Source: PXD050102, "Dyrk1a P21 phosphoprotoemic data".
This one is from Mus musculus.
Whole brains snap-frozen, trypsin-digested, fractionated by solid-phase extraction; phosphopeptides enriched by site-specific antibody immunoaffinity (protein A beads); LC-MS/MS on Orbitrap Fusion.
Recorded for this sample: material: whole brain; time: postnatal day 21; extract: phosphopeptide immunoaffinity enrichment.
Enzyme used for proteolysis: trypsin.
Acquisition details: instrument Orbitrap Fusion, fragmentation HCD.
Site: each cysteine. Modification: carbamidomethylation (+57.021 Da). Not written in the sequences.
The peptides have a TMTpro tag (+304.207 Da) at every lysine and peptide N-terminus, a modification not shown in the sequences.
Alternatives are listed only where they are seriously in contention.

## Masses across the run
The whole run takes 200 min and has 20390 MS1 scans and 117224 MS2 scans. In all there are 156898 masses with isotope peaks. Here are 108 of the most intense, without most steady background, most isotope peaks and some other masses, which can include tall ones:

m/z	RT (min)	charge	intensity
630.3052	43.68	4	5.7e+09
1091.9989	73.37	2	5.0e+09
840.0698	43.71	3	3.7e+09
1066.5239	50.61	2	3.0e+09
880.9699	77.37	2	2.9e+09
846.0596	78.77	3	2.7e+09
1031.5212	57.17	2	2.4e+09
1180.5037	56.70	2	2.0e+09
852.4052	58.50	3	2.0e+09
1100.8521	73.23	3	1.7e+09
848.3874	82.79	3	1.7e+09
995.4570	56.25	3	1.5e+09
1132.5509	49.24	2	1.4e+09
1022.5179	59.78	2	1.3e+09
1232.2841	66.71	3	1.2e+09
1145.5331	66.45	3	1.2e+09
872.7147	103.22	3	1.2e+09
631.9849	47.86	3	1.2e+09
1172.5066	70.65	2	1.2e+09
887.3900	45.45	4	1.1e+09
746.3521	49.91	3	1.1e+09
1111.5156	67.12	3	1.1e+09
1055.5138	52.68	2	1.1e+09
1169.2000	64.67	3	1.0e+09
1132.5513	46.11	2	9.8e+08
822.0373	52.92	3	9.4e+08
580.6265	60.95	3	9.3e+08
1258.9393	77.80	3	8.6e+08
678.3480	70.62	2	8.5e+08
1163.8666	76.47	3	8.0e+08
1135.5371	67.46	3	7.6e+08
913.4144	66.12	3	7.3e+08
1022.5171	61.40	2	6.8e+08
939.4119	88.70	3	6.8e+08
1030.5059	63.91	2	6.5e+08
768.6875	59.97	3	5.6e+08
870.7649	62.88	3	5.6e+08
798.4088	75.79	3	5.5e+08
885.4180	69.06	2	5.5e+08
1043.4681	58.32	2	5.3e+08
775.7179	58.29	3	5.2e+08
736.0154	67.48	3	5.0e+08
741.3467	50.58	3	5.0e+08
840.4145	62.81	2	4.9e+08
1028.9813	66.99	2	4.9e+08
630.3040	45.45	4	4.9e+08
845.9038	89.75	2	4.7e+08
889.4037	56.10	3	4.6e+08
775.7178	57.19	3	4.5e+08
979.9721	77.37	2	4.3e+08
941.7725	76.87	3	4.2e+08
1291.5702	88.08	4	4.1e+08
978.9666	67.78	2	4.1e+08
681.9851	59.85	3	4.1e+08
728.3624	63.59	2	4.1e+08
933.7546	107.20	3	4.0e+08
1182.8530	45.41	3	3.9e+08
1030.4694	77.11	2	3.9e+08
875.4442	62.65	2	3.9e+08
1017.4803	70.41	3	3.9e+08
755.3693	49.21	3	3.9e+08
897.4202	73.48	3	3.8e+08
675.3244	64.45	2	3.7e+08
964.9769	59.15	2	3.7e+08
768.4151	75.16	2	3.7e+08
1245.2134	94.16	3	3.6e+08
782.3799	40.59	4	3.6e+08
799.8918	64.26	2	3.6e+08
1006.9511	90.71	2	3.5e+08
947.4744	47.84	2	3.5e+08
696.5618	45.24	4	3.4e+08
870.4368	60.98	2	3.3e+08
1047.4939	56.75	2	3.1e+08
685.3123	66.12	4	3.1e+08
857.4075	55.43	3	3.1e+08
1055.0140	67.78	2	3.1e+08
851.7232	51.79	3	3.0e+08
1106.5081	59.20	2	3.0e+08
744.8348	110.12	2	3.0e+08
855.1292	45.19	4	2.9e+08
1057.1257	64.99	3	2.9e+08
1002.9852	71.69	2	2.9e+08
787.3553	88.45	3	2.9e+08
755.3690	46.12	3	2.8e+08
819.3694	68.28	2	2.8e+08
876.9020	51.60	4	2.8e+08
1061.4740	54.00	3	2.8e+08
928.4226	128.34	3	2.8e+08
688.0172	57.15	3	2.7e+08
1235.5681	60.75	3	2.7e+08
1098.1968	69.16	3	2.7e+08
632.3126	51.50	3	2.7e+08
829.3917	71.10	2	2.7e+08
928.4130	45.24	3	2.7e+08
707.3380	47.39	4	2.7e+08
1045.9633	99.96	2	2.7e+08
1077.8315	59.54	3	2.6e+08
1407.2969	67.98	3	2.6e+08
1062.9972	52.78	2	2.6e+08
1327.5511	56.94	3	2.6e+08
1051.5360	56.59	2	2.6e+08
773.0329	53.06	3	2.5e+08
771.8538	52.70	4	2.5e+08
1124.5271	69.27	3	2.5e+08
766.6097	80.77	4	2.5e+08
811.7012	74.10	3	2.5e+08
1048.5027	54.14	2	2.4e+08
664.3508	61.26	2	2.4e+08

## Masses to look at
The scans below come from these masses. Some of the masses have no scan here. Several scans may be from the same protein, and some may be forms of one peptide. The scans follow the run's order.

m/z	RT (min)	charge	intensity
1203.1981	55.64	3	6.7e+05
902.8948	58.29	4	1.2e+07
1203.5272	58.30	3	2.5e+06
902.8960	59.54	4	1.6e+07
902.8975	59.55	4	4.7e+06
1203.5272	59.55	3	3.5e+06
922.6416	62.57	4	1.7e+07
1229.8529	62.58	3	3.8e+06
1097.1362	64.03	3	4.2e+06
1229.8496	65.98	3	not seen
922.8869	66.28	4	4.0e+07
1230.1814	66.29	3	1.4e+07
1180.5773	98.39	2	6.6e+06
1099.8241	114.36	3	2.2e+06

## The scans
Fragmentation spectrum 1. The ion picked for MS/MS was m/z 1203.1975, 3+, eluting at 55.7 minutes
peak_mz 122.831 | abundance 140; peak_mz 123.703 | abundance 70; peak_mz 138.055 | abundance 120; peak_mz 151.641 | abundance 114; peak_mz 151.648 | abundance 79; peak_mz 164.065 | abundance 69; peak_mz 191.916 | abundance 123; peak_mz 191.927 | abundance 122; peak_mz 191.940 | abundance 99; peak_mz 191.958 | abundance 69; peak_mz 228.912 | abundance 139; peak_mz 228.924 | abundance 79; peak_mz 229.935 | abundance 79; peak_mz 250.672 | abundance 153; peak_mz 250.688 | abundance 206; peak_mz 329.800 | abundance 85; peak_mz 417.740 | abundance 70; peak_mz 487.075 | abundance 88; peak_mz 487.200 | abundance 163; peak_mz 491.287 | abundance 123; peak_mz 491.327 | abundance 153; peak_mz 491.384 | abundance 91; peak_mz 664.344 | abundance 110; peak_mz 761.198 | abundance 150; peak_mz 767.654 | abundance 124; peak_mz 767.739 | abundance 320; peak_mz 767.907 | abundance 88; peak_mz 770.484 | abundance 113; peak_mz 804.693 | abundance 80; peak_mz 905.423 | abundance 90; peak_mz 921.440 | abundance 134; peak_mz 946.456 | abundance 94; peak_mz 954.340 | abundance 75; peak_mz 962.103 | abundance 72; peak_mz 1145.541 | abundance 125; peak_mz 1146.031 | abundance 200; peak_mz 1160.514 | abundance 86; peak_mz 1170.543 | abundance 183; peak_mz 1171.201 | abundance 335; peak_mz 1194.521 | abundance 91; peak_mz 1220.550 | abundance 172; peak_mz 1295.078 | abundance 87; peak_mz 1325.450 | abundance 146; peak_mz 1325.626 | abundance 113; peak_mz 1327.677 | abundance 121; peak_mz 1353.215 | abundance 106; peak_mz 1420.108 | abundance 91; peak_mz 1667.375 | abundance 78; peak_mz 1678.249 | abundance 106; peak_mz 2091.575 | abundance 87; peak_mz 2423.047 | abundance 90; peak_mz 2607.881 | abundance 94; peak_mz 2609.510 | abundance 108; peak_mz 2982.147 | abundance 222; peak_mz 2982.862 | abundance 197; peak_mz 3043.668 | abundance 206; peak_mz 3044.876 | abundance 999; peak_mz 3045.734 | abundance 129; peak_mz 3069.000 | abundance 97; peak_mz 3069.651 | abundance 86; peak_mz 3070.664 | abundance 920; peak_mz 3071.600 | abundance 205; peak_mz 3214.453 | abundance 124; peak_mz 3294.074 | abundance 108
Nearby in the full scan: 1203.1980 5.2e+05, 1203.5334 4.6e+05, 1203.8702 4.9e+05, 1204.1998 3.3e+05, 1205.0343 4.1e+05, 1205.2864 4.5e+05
Interpretation: GLNGCDSPDPDADDSVGHS[+79.9663]PESEDKYR - tentative or GLNGCDSPDPDADDS[+79.9663]VGHSPESEDKYR - doubtful
Localization is not certain.
Peak labels for the leading candidate:
y8++ 664.34
y3 770.48
b6 921.44
y14-H3PO4++ 946.46
y18-H3PO4++ 1145.54
precursor-H3PO4+++ 1170.54
y18++ 1194.52
b9 1220.55
y21-H3PO4++ 1295.08
y8 1327.68

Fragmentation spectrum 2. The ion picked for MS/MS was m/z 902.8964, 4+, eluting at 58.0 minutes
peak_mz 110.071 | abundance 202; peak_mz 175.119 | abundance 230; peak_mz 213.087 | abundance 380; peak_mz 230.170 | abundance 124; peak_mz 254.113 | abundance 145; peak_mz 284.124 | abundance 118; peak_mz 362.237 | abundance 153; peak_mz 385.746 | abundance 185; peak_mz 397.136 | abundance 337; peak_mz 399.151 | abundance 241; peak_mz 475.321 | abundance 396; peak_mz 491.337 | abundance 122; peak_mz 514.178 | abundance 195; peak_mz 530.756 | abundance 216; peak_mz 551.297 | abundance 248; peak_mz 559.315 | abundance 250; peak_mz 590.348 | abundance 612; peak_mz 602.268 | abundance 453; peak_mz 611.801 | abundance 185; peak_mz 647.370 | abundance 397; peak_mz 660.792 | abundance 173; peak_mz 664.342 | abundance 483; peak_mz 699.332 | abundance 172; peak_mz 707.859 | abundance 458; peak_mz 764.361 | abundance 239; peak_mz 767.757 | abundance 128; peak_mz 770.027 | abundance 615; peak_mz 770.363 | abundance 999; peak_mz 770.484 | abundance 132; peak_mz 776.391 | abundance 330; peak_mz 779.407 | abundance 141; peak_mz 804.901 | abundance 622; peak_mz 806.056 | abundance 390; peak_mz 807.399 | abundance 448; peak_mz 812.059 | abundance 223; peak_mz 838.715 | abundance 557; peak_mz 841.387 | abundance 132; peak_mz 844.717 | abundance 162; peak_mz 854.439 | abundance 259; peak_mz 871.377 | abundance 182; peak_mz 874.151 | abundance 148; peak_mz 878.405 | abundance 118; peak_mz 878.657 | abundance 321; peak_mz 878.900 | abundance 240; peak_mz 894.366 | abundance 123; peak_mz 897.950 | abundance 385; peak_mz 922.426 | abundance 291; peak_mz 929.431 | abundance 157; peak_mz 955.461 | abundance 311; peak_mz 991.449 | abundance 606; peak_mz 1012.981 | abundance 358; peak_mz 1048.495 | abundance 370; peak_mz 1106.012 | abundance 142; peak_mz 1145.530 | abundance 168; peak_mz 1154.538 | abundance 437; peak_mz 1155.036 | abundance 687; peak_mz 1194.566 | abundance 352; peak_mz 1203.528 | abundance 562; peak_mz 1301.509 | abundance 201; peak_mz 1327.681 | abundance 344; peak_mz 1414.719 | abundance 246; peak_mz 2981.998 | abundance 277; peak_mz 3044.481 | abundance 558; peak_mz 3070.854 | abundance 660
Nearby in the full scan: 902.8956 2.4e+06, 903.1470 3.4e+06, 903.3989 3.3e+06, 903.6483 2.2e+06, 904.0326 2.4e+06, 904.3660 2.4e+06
Interpretation: GLN[+0.9840]GCDS[+79.9663]PDPDADDSVGHSPESEDKYR - fairly confident
Peak labels:
immonium H 110.07
y1 175.12
int PD 213.09
int PDA 284.12
b1 362.24
y3++ 385.75
int DPDA 399.15
b2 475.32
int PDADD 514.18
y6++ 551.30
b3 590.35
b4 647.37
y8++ 664.34
y16+++ 699.33
y9++ 707.86
y18+++ 770.03
y18+++ isotope 770.36
y3 770.48
y10++ 776.39
a5 779.41
y11++ 804.90
b5 807.40
y12++ 854.44
precursor-H3PO4++++ 878.41
precursor-H3PO4++++ isotope 878.66
precursor-H3PO4++++ 2nd isotope 878.90
y13++ 897.95
b6 922.43
y14++ 955.46
b7-H3PO4 991.45
y15++ 1012.98
y16++ 1048.50
y17++ 1106.01
y18-H2O++ 1145.53
y18++ 1154.54
y18++ isotope 1155.04
b9-H3PO4 1203.53
b9 1301.51
y8 1327.68
y9 1414.72

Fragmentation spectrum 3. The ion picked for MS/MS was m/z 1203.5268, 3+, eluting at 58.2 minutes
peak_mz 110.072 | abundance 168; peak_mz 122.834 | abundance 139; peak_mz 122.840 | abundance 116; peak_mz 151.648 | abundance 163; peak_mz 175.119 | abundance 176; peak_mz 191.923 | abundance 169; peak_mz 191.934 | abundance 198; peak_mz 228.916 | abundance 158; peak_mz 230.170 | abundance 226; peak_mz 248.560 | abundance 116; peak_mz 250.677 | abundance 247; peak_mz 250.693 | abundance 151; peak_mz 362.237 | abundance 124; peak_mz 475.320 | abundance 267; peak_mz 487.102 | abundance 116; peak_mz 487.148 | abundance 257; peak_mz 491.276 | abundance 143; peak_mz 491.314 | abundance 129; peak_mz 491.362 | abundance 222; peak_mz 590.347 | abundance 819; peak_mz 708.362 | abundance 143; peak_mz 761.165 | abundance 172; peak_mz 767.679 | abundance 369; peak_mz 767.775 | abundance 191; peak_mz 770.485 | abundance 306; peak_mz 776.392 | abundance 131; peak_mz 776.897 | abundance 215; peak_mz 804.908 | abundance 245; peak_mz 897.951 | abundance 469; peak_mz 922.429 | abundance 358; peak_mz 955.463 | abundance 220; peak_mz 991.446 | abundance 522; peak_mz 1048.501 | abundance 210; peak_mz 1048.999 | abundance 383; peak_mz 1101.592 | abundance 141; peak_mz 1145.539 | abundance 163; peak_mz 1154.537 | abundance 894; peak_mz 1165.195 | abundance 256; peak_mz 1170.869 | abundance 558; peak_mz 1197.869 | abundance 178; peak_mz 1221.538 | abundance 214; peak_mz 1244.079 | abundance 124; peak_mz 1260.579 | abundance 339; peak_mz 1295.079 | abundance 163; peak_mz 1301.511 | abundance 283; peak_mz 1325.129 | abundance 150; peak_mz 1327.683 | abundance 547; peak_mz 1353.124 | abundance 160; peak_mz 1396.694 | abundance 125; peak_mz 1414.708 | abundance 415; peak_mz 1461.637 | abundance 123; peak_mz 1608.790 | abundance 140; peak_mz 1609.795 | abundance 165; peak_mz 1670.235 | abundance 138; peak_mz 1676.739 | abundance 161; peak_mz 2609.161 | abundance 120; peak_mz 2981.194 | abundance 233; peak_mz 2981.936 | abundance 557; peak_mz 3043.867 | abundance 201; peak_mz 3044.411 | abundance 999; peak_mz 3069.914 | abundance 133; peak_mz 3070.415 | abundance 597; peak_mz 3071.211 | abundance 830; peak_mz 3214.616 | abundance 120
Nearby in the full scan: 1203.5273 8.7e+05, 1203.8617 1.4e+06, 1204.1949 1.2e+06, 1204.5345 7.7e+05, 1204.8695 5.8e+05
Same neutral mass as scan 2, in a different charge state and at about the same time. Shared peaks include that scan's y8, y9, y10++, y11++, y13++, y14++, y16++ and y18++.
Interpretation: GLN[+0.9840]GCDS[+79.9663]PDPDADDSVGHSPESEDKYR - fairly confident
Peak labels:
immonium H 110.07
y1 175.12
b1 362.24
b2 475.32
b3 590.35
y3 770.49
y10++ 776.39
y10++ isotope 776.90
y11++ 804.91
y13++ 897.95
b6 922.43
y14++ 955.46
b7-H3PO4 991.45
y16++ 1048.50
y16++ isotope 1049.00
y6 1101.59
y18-H2O++ 1145.54
y18++ 1154.54
precursor-H3PO4+++ 1170.87
y20++ 1260.58
y21-H3PO4++ 1295.08
b9 1301.51
y8 1327.68
y9-H2O 1396.69
y9 1414.71
y11 1608.79
y11 isotope 1609.80

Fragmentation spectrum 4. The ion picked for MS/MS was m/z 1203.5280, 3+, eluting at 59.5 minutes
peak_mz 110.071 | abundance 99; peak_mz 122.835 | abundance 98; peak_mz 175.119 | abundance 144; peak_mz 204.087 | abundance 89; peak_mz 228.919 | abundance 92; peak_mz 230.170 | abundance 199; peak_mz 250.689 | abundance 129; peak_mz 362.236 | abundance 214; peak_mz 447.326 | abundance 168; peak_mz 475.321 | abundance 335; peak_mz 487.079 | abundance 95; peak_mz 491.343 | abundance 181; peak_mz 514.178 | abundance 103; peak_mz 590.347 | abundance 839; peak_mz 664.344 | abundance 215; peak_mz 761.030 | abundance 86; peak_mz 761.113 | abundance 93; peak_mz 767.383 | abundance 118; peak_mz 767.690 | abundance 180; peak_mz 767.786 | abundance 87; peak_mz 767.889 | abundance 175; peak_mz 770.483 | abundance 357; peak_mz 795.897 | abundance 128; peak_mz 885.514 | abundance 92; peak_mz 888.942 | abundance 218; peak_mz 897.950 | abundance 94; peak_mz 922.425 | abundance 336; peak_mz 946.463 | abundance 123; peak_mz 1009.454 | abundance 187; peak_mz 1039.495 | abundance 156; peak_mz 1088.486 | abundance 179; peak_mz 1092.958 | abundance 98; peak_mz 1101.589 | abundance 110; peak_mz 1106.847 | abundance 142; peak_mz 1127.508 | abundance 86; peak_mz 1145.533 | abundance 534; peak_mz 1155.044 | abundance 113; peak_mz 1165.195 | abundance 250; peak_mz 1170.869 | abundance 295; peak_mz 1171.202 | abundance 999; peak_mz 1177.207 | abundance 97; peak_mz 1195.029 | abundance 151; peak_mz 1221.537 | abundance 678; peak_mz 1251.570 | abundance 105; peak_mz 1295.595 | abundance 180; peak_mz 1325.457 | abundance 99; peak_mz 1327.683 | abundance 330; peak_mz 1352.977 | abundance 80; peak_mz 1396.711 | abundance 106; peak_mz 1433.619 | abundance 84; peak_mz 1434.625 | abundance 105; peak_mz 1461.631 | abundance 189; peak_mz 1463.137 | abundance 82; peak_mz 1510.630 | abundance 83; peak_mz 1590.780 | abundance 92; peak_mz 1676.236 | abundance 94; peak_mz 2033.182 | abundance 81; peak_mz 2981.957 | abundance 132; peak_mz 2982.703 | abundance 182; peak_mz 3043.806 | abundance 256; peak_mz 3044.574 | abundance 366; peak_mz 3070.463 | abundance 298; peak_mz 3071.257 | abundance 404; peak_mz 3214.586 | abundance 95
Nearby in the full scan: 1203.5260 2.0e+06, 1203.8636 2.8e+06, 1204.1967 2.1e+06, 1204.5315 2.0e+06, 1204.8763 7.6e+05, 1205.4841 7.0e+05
Same precursor as scan 3. A modification may sit on another residue here, which would move the fragments between the two sites. Recurring here: that scan's b1, b2, b3, b6, y1, y3, y6 and y8.
Interpretation: GLN[+0.9840]GCDSPDPDADDSVGHS[+79.9663]PESEDKYR - fairly confident
Peak labels:
immonium H 110.07
y1 175.12
b1 362.24
a2 447.33
b2 475.32
int PDADD 514.18
b3 590.35
y8++ 664.34
y10-H3PO4++ 767.38
y10-H3PO4++ isotope 767.89
y3 770.48
y11-H3PO4++ 795.90
y4 885.51
y13-H3PO4++ 888.94
b6 922.43
y14-H3PO4++ 946.46
b7 1009.45
y16-H3PO4++ 1039.50
y16++ 1088.49
y6 1101.59
y18-H3PO4++ 1145.53
precursor-H3PO4+++ 1170.87
precursor-H3PO4+++ isotope 1171.20
b9 1221.54
y20-H3PO4++ 1251.57
y8 1327.68
y9-H3PO4 1396.71
b11 1433.62
b11 isotope 1434.63
y11-H3PO4 1590.78

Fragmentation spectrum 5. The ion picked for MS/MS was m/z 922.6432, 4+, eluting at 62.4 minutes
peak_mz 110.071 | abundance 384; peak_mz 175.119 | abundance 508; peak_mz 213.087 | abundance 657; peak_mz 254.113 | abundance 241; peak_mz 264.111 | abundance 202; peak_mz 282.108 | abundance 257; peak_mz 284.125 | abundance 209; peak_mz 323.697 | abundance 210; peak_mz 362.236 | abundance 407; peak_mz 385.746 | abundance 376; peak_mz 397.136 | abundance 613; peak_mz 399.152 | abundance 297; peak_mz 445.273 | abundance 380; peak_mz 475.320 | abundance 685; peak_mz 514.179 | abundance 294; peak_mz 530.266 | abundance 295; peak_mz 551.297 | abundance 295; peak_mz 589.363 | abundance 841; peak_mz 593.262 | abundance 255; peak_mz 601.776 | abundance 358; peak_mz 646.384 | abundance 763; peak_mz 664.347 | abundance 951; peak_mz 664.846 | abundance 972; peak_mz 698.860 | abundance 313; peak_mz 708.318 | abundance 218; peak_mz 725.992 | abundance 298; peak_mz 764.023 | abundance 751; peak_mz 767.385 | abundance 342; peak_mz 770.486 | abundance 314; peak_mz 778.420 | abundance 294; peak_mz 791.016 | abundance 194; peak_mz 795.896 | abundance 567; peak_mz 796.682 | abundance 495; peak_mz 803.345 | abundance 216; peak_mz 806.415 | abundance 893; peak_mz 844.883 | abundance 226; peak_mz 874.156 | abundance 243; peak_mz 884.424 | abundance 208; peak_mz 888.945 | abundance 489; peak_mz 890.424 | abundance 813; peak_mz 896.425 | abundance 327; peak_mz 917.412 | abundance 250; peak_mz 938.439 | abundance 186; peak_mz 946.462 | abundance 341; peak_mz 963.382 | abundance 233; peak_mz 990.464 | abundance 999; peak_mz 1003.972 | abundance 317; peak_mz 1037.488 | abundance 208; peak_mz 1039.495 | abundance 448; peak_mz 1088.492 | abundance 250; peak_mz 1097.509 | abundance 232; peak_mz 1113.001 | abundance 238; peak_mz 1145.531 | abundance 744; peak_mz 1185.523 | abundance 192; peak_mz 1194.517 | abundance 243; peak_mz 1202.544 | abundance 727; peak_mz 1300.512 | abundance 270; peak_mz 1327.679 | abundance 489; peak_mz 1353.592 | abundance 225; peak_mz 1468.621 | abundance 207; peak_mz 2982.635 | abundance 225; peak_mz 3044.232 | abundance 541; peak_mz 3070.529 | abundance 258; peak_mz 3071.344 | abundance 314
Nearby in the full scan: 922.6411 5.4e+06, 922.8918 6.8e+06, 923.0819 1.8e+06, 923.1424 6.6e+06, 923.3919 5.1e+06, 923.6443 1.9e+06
Compared with scan 4, this peptide measures about 78.98 Da heavier. Shared peaks include scan 4's b1, b2, y1, y3, y8 and y8++. Moved by the same mass: that scan's b9 to 1300.51.
Interpretation: GLNGCDS[+79.9663]PDPDADDSVGHS[+79.9663]PESEDKYR - confident
Peak labels:
immonium H 110.07
y1 175.12
int PD 213.09
int PDA 284.13
b1 362.24
y3++ 385.75
int DPDA 399.15
b2 475.32
int PDADD 514.18
y6++ 551.30
b3 589.36
b4 646.38
y8++ 664.35
y8++ isotope 664.85
y9-H3PO4++ 698.86
y16+++ 725.99
y10-H3PO4++ 767.39
y3 770.49
a5 778.42
y11-H3PO4++ 795.90
y18+++ 796.68
b5 806.42
y11++ 844.88
y13-H3PO4++ 888.95
y14-H3PO4++ 946.46
b7-H3PO4 990.46
y15-H3PO4++ 1003.97
y16-H3PO4++ 1039.50
y18-H3PO4++ 1145.53
y18-H2O++ 1185.52
y18++ 1194.52
b9-H3PO4 1202.54
b9 1300.51
y8 1327.68

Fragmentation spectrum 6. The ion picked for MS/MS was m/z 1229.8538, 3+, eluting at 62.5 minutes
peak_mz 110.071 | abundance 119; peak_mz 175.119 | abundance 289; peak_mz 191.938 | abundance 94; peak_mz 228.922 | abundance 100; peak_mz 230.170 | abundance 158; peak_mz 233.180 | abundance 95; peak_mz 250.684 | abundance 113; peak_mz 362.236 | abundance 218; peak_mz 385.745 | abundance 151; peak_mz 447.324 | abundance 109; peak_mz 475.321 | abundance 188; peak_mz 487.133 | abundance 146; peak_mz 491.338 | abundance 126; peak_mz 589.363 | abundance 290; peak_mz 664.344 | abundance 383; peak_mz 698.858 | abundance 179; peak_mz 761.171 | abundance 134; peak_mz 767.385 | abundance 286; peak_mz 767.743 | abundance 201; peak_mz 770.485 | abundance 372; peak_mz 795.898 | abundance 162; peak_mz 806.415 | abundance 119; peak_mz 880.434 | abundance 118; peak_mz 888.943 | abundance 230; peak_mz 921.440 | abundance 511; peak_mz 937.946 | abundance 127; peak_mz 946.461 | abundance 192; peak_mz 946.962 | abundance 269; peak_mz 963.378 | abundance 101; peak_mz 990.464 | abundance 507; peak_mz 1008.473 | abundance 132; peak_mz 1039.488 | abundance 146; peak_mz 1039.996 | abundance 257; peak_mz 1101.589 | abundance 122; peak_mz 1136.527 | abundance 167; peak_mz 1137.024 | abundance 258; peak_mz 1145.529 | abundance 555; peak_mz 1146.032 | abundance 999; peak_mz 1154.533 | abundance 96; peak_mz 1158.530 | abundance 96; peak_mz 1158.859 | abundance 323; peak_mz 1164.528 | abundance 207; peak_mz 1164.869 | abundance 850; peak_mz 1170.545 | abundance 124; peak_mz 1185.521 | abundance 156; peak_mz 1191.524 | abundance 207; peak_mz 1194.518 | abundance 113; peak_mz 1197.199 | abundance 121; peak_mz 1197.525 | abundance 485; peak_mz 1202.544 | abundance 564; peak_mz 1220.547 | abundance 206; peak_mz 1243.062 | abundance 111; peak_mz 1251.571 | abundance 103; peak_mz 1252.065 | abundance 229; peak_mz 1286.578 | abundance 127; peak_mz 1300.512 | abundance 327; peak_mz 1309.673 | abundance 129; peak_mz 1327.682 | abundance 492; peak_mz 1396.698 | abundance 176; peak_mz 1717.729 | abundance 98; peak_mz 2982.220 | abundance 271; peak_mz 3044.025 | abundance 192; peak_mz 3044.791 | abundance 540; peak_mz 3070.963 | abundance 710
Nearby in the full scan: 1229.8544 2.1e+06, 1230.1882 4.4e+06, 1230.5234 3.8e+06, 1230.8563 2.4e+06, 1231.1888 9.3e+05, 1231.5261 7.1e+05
Same neutral mass as scan 5, in a different charge state and at about the same time. The peaks in common include that scan's b5, b9, y1, y3, y3++, y8, y8++ and y18++.
Interpretation: GLNGCDS[+79.9663]PDPDADDSVGHS[+79.9663]PESEDKYR - confident
Peak labels:
immonium H 110.07
y1 175.12
b1 362.24
y3++ 385.75
a2 447.32
b2 475.32
b3 589.36
y8++ 664.34
y9-H3PO4++ 698.86
y10-H3PO4++ 767.39
y3 770.49
y11-H3PO4++ 795.90
b5 806.42
y13-H3PO4++ 888.94
b6 921.44
y14-H3PO4++ 946.46
y14-H3PO4++ isotope 946.96
b7-H3PO4 990.46
y16-H3PO4++ 1039.49
y16-H3PO4++ isotope 1040.00
y6 1101.59
y18-H3PO4++ 1145.53
y18-H3PO4++ isotope 1146.03
y18-H2O++ 1185.52
y18++ 1194.52
precursor-H3PO4+++ 1197.20
precursor-H3PO4+++ isotope 1197.53
b9-H3PO4 1202.54
y20-H3PO4++ 1251.57
y20-H3PO4++ isotope 1252.07
b9 1300.51
y8-H2O 1309.67
y8 1327.68
y9-H3PO4 1396.70

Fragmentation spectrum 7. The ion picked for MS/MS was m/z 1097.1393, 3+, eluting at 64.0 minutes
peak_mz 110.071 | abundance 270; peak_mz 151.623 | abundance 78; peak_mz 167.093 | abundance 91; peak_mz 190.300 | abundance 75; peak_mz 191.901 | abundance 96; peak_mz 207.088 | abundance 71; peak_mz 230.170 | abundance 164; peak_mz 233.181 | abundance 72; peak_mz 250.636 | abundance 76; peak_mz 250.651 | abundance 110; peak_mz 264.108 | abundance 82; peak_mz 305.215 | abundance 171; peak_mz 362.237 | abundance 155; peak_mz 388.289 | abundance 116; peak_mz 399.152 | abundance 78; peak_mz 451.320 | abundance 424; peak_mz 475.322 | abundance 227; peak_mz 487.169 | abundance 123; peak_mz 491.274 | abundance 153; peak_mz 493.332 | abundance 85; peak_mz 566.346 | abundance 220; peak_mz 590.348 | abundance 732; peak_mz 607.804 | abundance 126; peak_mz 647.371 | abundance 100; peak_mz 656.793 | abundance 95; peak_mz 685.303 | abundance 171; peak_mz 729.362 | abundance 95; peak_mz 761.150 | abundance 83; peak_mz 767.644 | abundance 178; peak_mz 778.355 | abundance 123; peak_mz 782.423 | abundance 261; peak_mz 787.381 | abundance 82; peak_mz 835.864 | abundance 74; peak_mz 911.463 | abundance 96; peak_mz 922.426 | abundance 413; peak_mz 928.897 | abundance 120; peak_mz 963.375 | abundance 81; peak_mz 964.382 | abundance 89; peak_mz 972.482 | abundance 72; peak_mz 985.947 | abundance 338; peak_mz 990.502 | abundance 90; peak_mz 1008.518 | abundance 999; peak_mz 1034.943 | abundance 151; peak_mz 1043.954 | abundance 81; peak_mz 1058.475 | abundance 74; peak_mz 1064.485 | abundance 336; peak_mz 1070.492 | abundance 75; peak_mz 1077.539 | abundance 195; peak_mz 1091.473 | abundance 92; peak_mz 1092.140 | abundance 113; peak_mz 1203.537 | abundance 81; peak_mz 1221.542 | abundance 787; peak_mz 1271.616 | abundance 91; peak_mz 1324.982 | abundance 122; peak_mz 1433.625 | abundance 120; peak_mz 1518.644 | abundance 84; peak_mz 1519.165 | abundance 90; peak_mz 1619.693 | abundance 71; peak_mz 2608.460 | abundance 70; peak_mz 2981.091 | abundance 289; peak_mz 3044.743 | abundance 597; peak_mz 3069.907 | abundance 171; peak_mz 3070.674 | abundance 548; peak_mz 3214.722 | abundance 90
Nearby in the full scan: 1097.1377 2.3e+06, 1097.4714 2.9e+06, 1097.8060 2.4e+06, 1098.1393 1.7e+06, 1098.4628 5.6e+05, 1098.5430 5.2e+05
Compared with scan 2, this peptide measures about 319.16 Da lighter. Shared peaks include scan 2's b1, b2, b3, b4 and b6. Moved by the same mass: scan 2's y3 to 451.32 (y1 here), y8 to 1008.52 (y6 here).
Interpretation: GLN[+0.9840]GCDSPDPDADDSVGHS[+79.9663]PESEDK - fairly confident
Peak labels:
immonium H 110.07
tag ion 305.22
b1 362.24
int DPDA 399.15
y1 451.32
b2 475.32
y2 566.35
b3 590.35
y8-H3PO4++ 607.80
b4 647.37
y8++ 656.79
y9++ 685.30
y11-H3PO4++ 729.36
y11++ 778.36
y4 782.42
y12++ 835.86
y5 911.46
b6 922.43
y14++ 928.90
y16-H3PO4++ 985.95
y6-H2O 990.50
y6 1008.52
y16++ 1034.94
precursor-H3PO4+++ 1064.49
y7-H3PO4 1077.54
precursor-NH3+++ 1091.47
b9-H2O 1203.54
b9 1221.54
y9-H3PO4 1271.62
b11 1433.63
b13 1619.69

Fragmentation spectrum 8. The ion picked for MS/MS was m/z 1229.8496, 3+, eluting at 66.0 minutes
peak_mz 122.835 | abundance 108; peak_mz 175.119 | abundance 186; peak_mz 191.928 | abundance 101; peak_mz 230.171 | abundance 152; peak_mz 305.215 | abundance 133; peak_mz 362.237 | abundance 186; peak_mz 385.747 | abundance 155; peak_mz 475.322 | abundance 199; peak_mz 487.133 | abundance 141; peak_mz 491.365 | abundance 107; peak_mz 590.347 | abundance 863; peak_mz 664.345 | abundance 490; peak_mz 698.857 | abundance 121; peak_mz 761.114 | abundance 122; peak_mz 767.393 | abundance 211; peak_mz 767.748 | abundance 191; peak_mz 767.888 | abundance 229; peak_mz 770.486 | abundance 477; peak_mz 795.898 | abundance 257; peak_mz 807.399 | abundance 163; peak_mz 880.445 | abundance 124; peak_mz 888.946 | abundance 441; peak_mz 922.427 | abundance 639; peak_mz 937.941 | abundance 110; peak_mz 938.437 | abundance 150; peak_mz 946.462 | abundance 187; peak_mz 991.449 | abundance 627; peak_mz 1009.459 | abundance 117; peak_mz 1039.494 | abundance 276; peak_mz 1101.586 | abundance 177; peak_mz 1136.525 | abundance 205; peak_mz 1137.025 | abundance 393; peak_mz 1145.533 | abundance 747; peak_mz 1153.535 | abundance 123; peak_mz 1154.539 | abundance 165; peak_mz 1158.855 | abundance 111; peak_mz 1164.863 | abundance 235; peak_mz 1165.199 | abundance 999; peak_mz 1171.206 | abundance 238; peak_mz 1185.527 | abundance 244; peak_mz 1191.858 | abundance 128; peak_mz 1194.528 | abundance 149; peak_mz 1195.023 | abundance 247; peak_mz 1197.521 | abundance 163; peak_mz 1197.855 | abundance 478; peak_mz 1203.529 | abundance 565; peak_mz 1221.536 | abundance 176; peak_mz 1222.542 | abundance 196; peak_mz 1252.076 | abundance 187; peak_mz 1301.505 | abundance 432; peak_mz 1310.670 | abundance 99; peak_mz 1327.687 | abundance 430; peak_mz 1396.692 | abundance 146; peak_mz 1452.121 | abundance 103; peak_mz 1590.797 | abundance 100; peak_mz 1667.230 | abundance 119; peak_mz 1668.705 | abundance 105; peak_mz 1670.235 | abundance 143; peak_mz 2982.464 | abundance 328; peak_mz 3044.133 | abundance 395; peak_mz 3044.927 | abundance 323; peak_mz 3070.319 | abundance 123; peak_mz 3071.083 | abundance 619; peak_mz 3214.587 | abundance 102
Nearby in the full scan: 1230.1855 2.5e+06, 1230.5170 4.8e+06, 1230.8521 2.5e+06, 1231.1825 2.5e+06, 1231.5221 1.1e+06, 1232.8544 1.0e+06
The same precursor as scan 6, but 4 min later. Recurring here: scan 6's b2, y1, y3, y3++, y6, y8, y8++ and y18++.
Interpretation: GLNGCDS[+79.9663]PDPDADDSVGHS[+79.9663]PESEDKYR - confident
Peak labels:
y1 175.12
tag ion 305.22
b1 362.24
y3++ 385.75
b2 475.32
y8++ 664.35
y9-H3PO4++ 698.86
y10-H3PO4++ 767.39
y10-H3PO4++ isotope 767.89
y3 770.49
y11-H3PO4++ 795.90
y13-H3PO4++ 888.95
y13++ 937.94
y13++ isotope 938.44
y14-H3PO4++ 946.46
y16-H3PO4++ 1039.49
y6 1101.59
y18-H3PO4++ 1145.53
y18-H2O++ 1185.53
y18++ 1194.53
y18++ isotope 1195.02
y8-NH3 1310.67
y8 1327.69
y11-H3PO4 1590.80

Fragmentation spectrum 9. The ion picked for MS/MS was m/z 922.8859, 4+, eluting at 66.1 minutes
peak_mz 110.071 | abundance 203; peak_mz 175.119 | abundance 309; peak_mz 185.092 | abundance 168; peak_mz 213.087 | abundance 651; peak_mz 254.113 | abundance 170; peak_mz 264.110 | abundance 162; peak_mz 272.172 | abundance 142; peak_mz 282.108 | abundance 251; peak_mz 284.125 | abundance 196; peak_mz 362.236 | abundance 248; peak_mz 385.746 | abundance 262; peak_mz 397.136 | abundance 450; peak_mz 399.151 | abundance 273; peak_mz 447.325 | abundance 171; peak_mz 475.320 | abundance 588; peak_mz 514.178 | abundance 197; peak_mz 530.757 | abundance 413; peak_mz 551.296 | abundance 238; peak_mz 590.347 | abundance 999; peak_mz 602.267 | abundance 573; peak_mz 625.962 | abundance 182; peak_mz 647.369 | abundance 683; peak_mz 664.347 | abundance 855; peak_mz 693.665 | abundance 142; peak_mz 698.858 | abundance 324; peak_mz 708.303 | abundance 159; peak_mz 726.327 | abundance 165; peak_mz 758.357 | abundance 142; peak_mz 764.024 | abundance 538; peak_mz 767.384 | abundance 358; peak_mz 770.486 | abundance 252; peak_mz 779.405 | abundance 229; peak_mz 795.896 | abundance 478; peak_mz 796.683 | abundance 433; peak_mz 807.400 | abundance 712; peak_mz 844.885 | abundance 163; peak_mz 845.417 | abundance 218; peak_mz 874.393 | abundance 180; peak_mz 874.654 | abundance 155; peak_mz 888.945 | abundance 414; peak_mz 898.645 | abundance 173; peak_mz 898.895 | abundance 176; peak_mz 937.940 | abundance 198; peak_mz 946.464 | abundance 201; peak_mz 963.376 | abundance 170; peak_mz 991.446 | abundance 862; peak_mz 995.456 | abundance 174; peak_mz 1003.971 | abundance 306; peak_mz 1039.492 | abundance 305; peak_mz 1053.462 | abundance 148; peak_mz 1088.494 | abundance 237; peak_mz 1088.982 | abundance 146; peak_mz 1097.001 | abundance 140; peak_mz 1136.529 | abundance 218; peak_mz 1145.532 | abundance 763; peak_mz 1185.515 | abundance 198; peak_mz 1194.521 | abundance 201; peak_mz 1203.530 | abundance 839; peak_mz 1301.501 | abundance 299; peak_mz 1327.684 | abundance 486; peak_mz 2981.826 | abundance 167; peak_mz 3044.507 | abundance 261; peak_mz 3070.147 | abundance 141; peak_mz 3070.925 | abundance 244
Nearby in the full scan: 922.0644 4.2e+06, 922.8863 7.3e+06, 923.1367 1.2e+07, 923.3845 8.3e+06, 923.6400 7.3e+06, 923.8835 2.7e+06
Relative to scan 4, the neutral mass is about 79.95 Da heavier. Shared peaks include scan 4's b1, b2, b3, y1, y3, y8 and y8++. Moved by the same mass: that scan's b9 to 1301.50.
Interpretation: GLN[+0.9840]GCDS[+79.9663]PDPDADDSVGHS[+79.9663]PESEDKYR - fairly confident
Peak labels:
immonium H 110.07
y1 175.12
int PD-CO 185.09
int PD 213.09
int PDA 284.13
b1 362.24
y3++ 385.75
int DPDA 399.15
a2 447.33
b2 475.32
int PDADD 514.18
y6++ 551.30
b3 590.35
b4 647.37
y8++ 664.35
y9-H3PO4++ 698.86
y10-H3PO4++ 767.38
y3 770.49
a5 779.41
y11-H3PO4++ 795.90
y18+++ 796.68
b5 807.40
y11++ 844.89
y13-H3PO4++ 888.95
y13++ 937.94
y14-H3PO4++ 946.46
b7-H3PO4 991.45
y14++ 995.46
y15-H3PO4++ 1003.97
y16-H3PO4++ 1039.49
y17-H3PO4++ 1097.00
y18-H3PO4++ 1145.53
y18-H2O++ 1185.52
y18++ 1194.52
b9-H3PO4 1203.53
b9 1301.50
y8 1327.68

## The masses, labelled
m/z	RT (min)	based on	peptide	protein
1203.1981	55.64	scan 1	GLNGCDSPDPDADDSVGHS[+79.9663]PESEDKYR (uncertain)	Mef2c, if the peptide is right
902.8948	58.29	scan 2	GLN[+0.9840]GCDS[+79.9663]PDPDADDSVGHSPESEDKYR	Mef2c
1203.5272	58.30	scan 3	GLN[+0.9840]GCDS[+79.9663]PDPDADDSVGHSPESEDKYR	Mef2c
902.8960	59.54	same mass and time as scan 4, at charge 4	GLN[+0.9840]GCDSPDPDADDSVGHS[+79.9663]PESEDKYR	Mef2c
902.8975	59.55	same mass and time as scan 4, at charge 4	GLN[+0.9840]GCDSPDPDADDSVGHS[+79.9663]PESEDKYR	Mef2c
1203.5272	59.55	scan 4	GLN[+0.9840]GCDSPDPDADDSVGHS[+79.9663]PESEDKYR	Mef2c
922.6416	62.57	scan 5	GLNGCDS[+79.9663]PDPDADDSVGHS[+79.9663]PESEDKYR	Mef2c
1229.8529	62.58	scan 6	GLNGCDS[+79.9663]PDPDADDSVGHS[+79.9663]PESEDKYR	Mef2c
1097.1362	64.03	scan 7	GLN[+0.9840]GCDSPDPDADDSVGHS[+79.9663]PESEDK	Mef2c
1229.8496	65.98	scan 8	GLNGCDS[+79.9663]PDPDADDSVGHS[+79.9663]PESEDKYR	Mef2c
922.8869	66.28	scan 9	GLN[+0.9840]GCDS[+79.9663]PDPDADDSVGHS[+79.9663]PESEDKYR	Mef2c
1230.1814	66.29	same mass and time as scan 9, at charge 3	GLN[+0.9840]GCDS[+79.9663]PDPDADDSVGHS[+79.9663]PESEDKYR	Mef2c
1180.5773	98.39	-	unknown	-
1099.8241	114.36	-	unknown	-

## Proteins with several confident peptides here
- Scans 2, 3, 4, 5, 6, 7, 8 and 9: 2 peptides of Myocyte-specific enhancer factor 2C (Mef2c, Q8CFN5). These scans cover residues 92-118 of its 474 residues. Scan 1 may belong here too.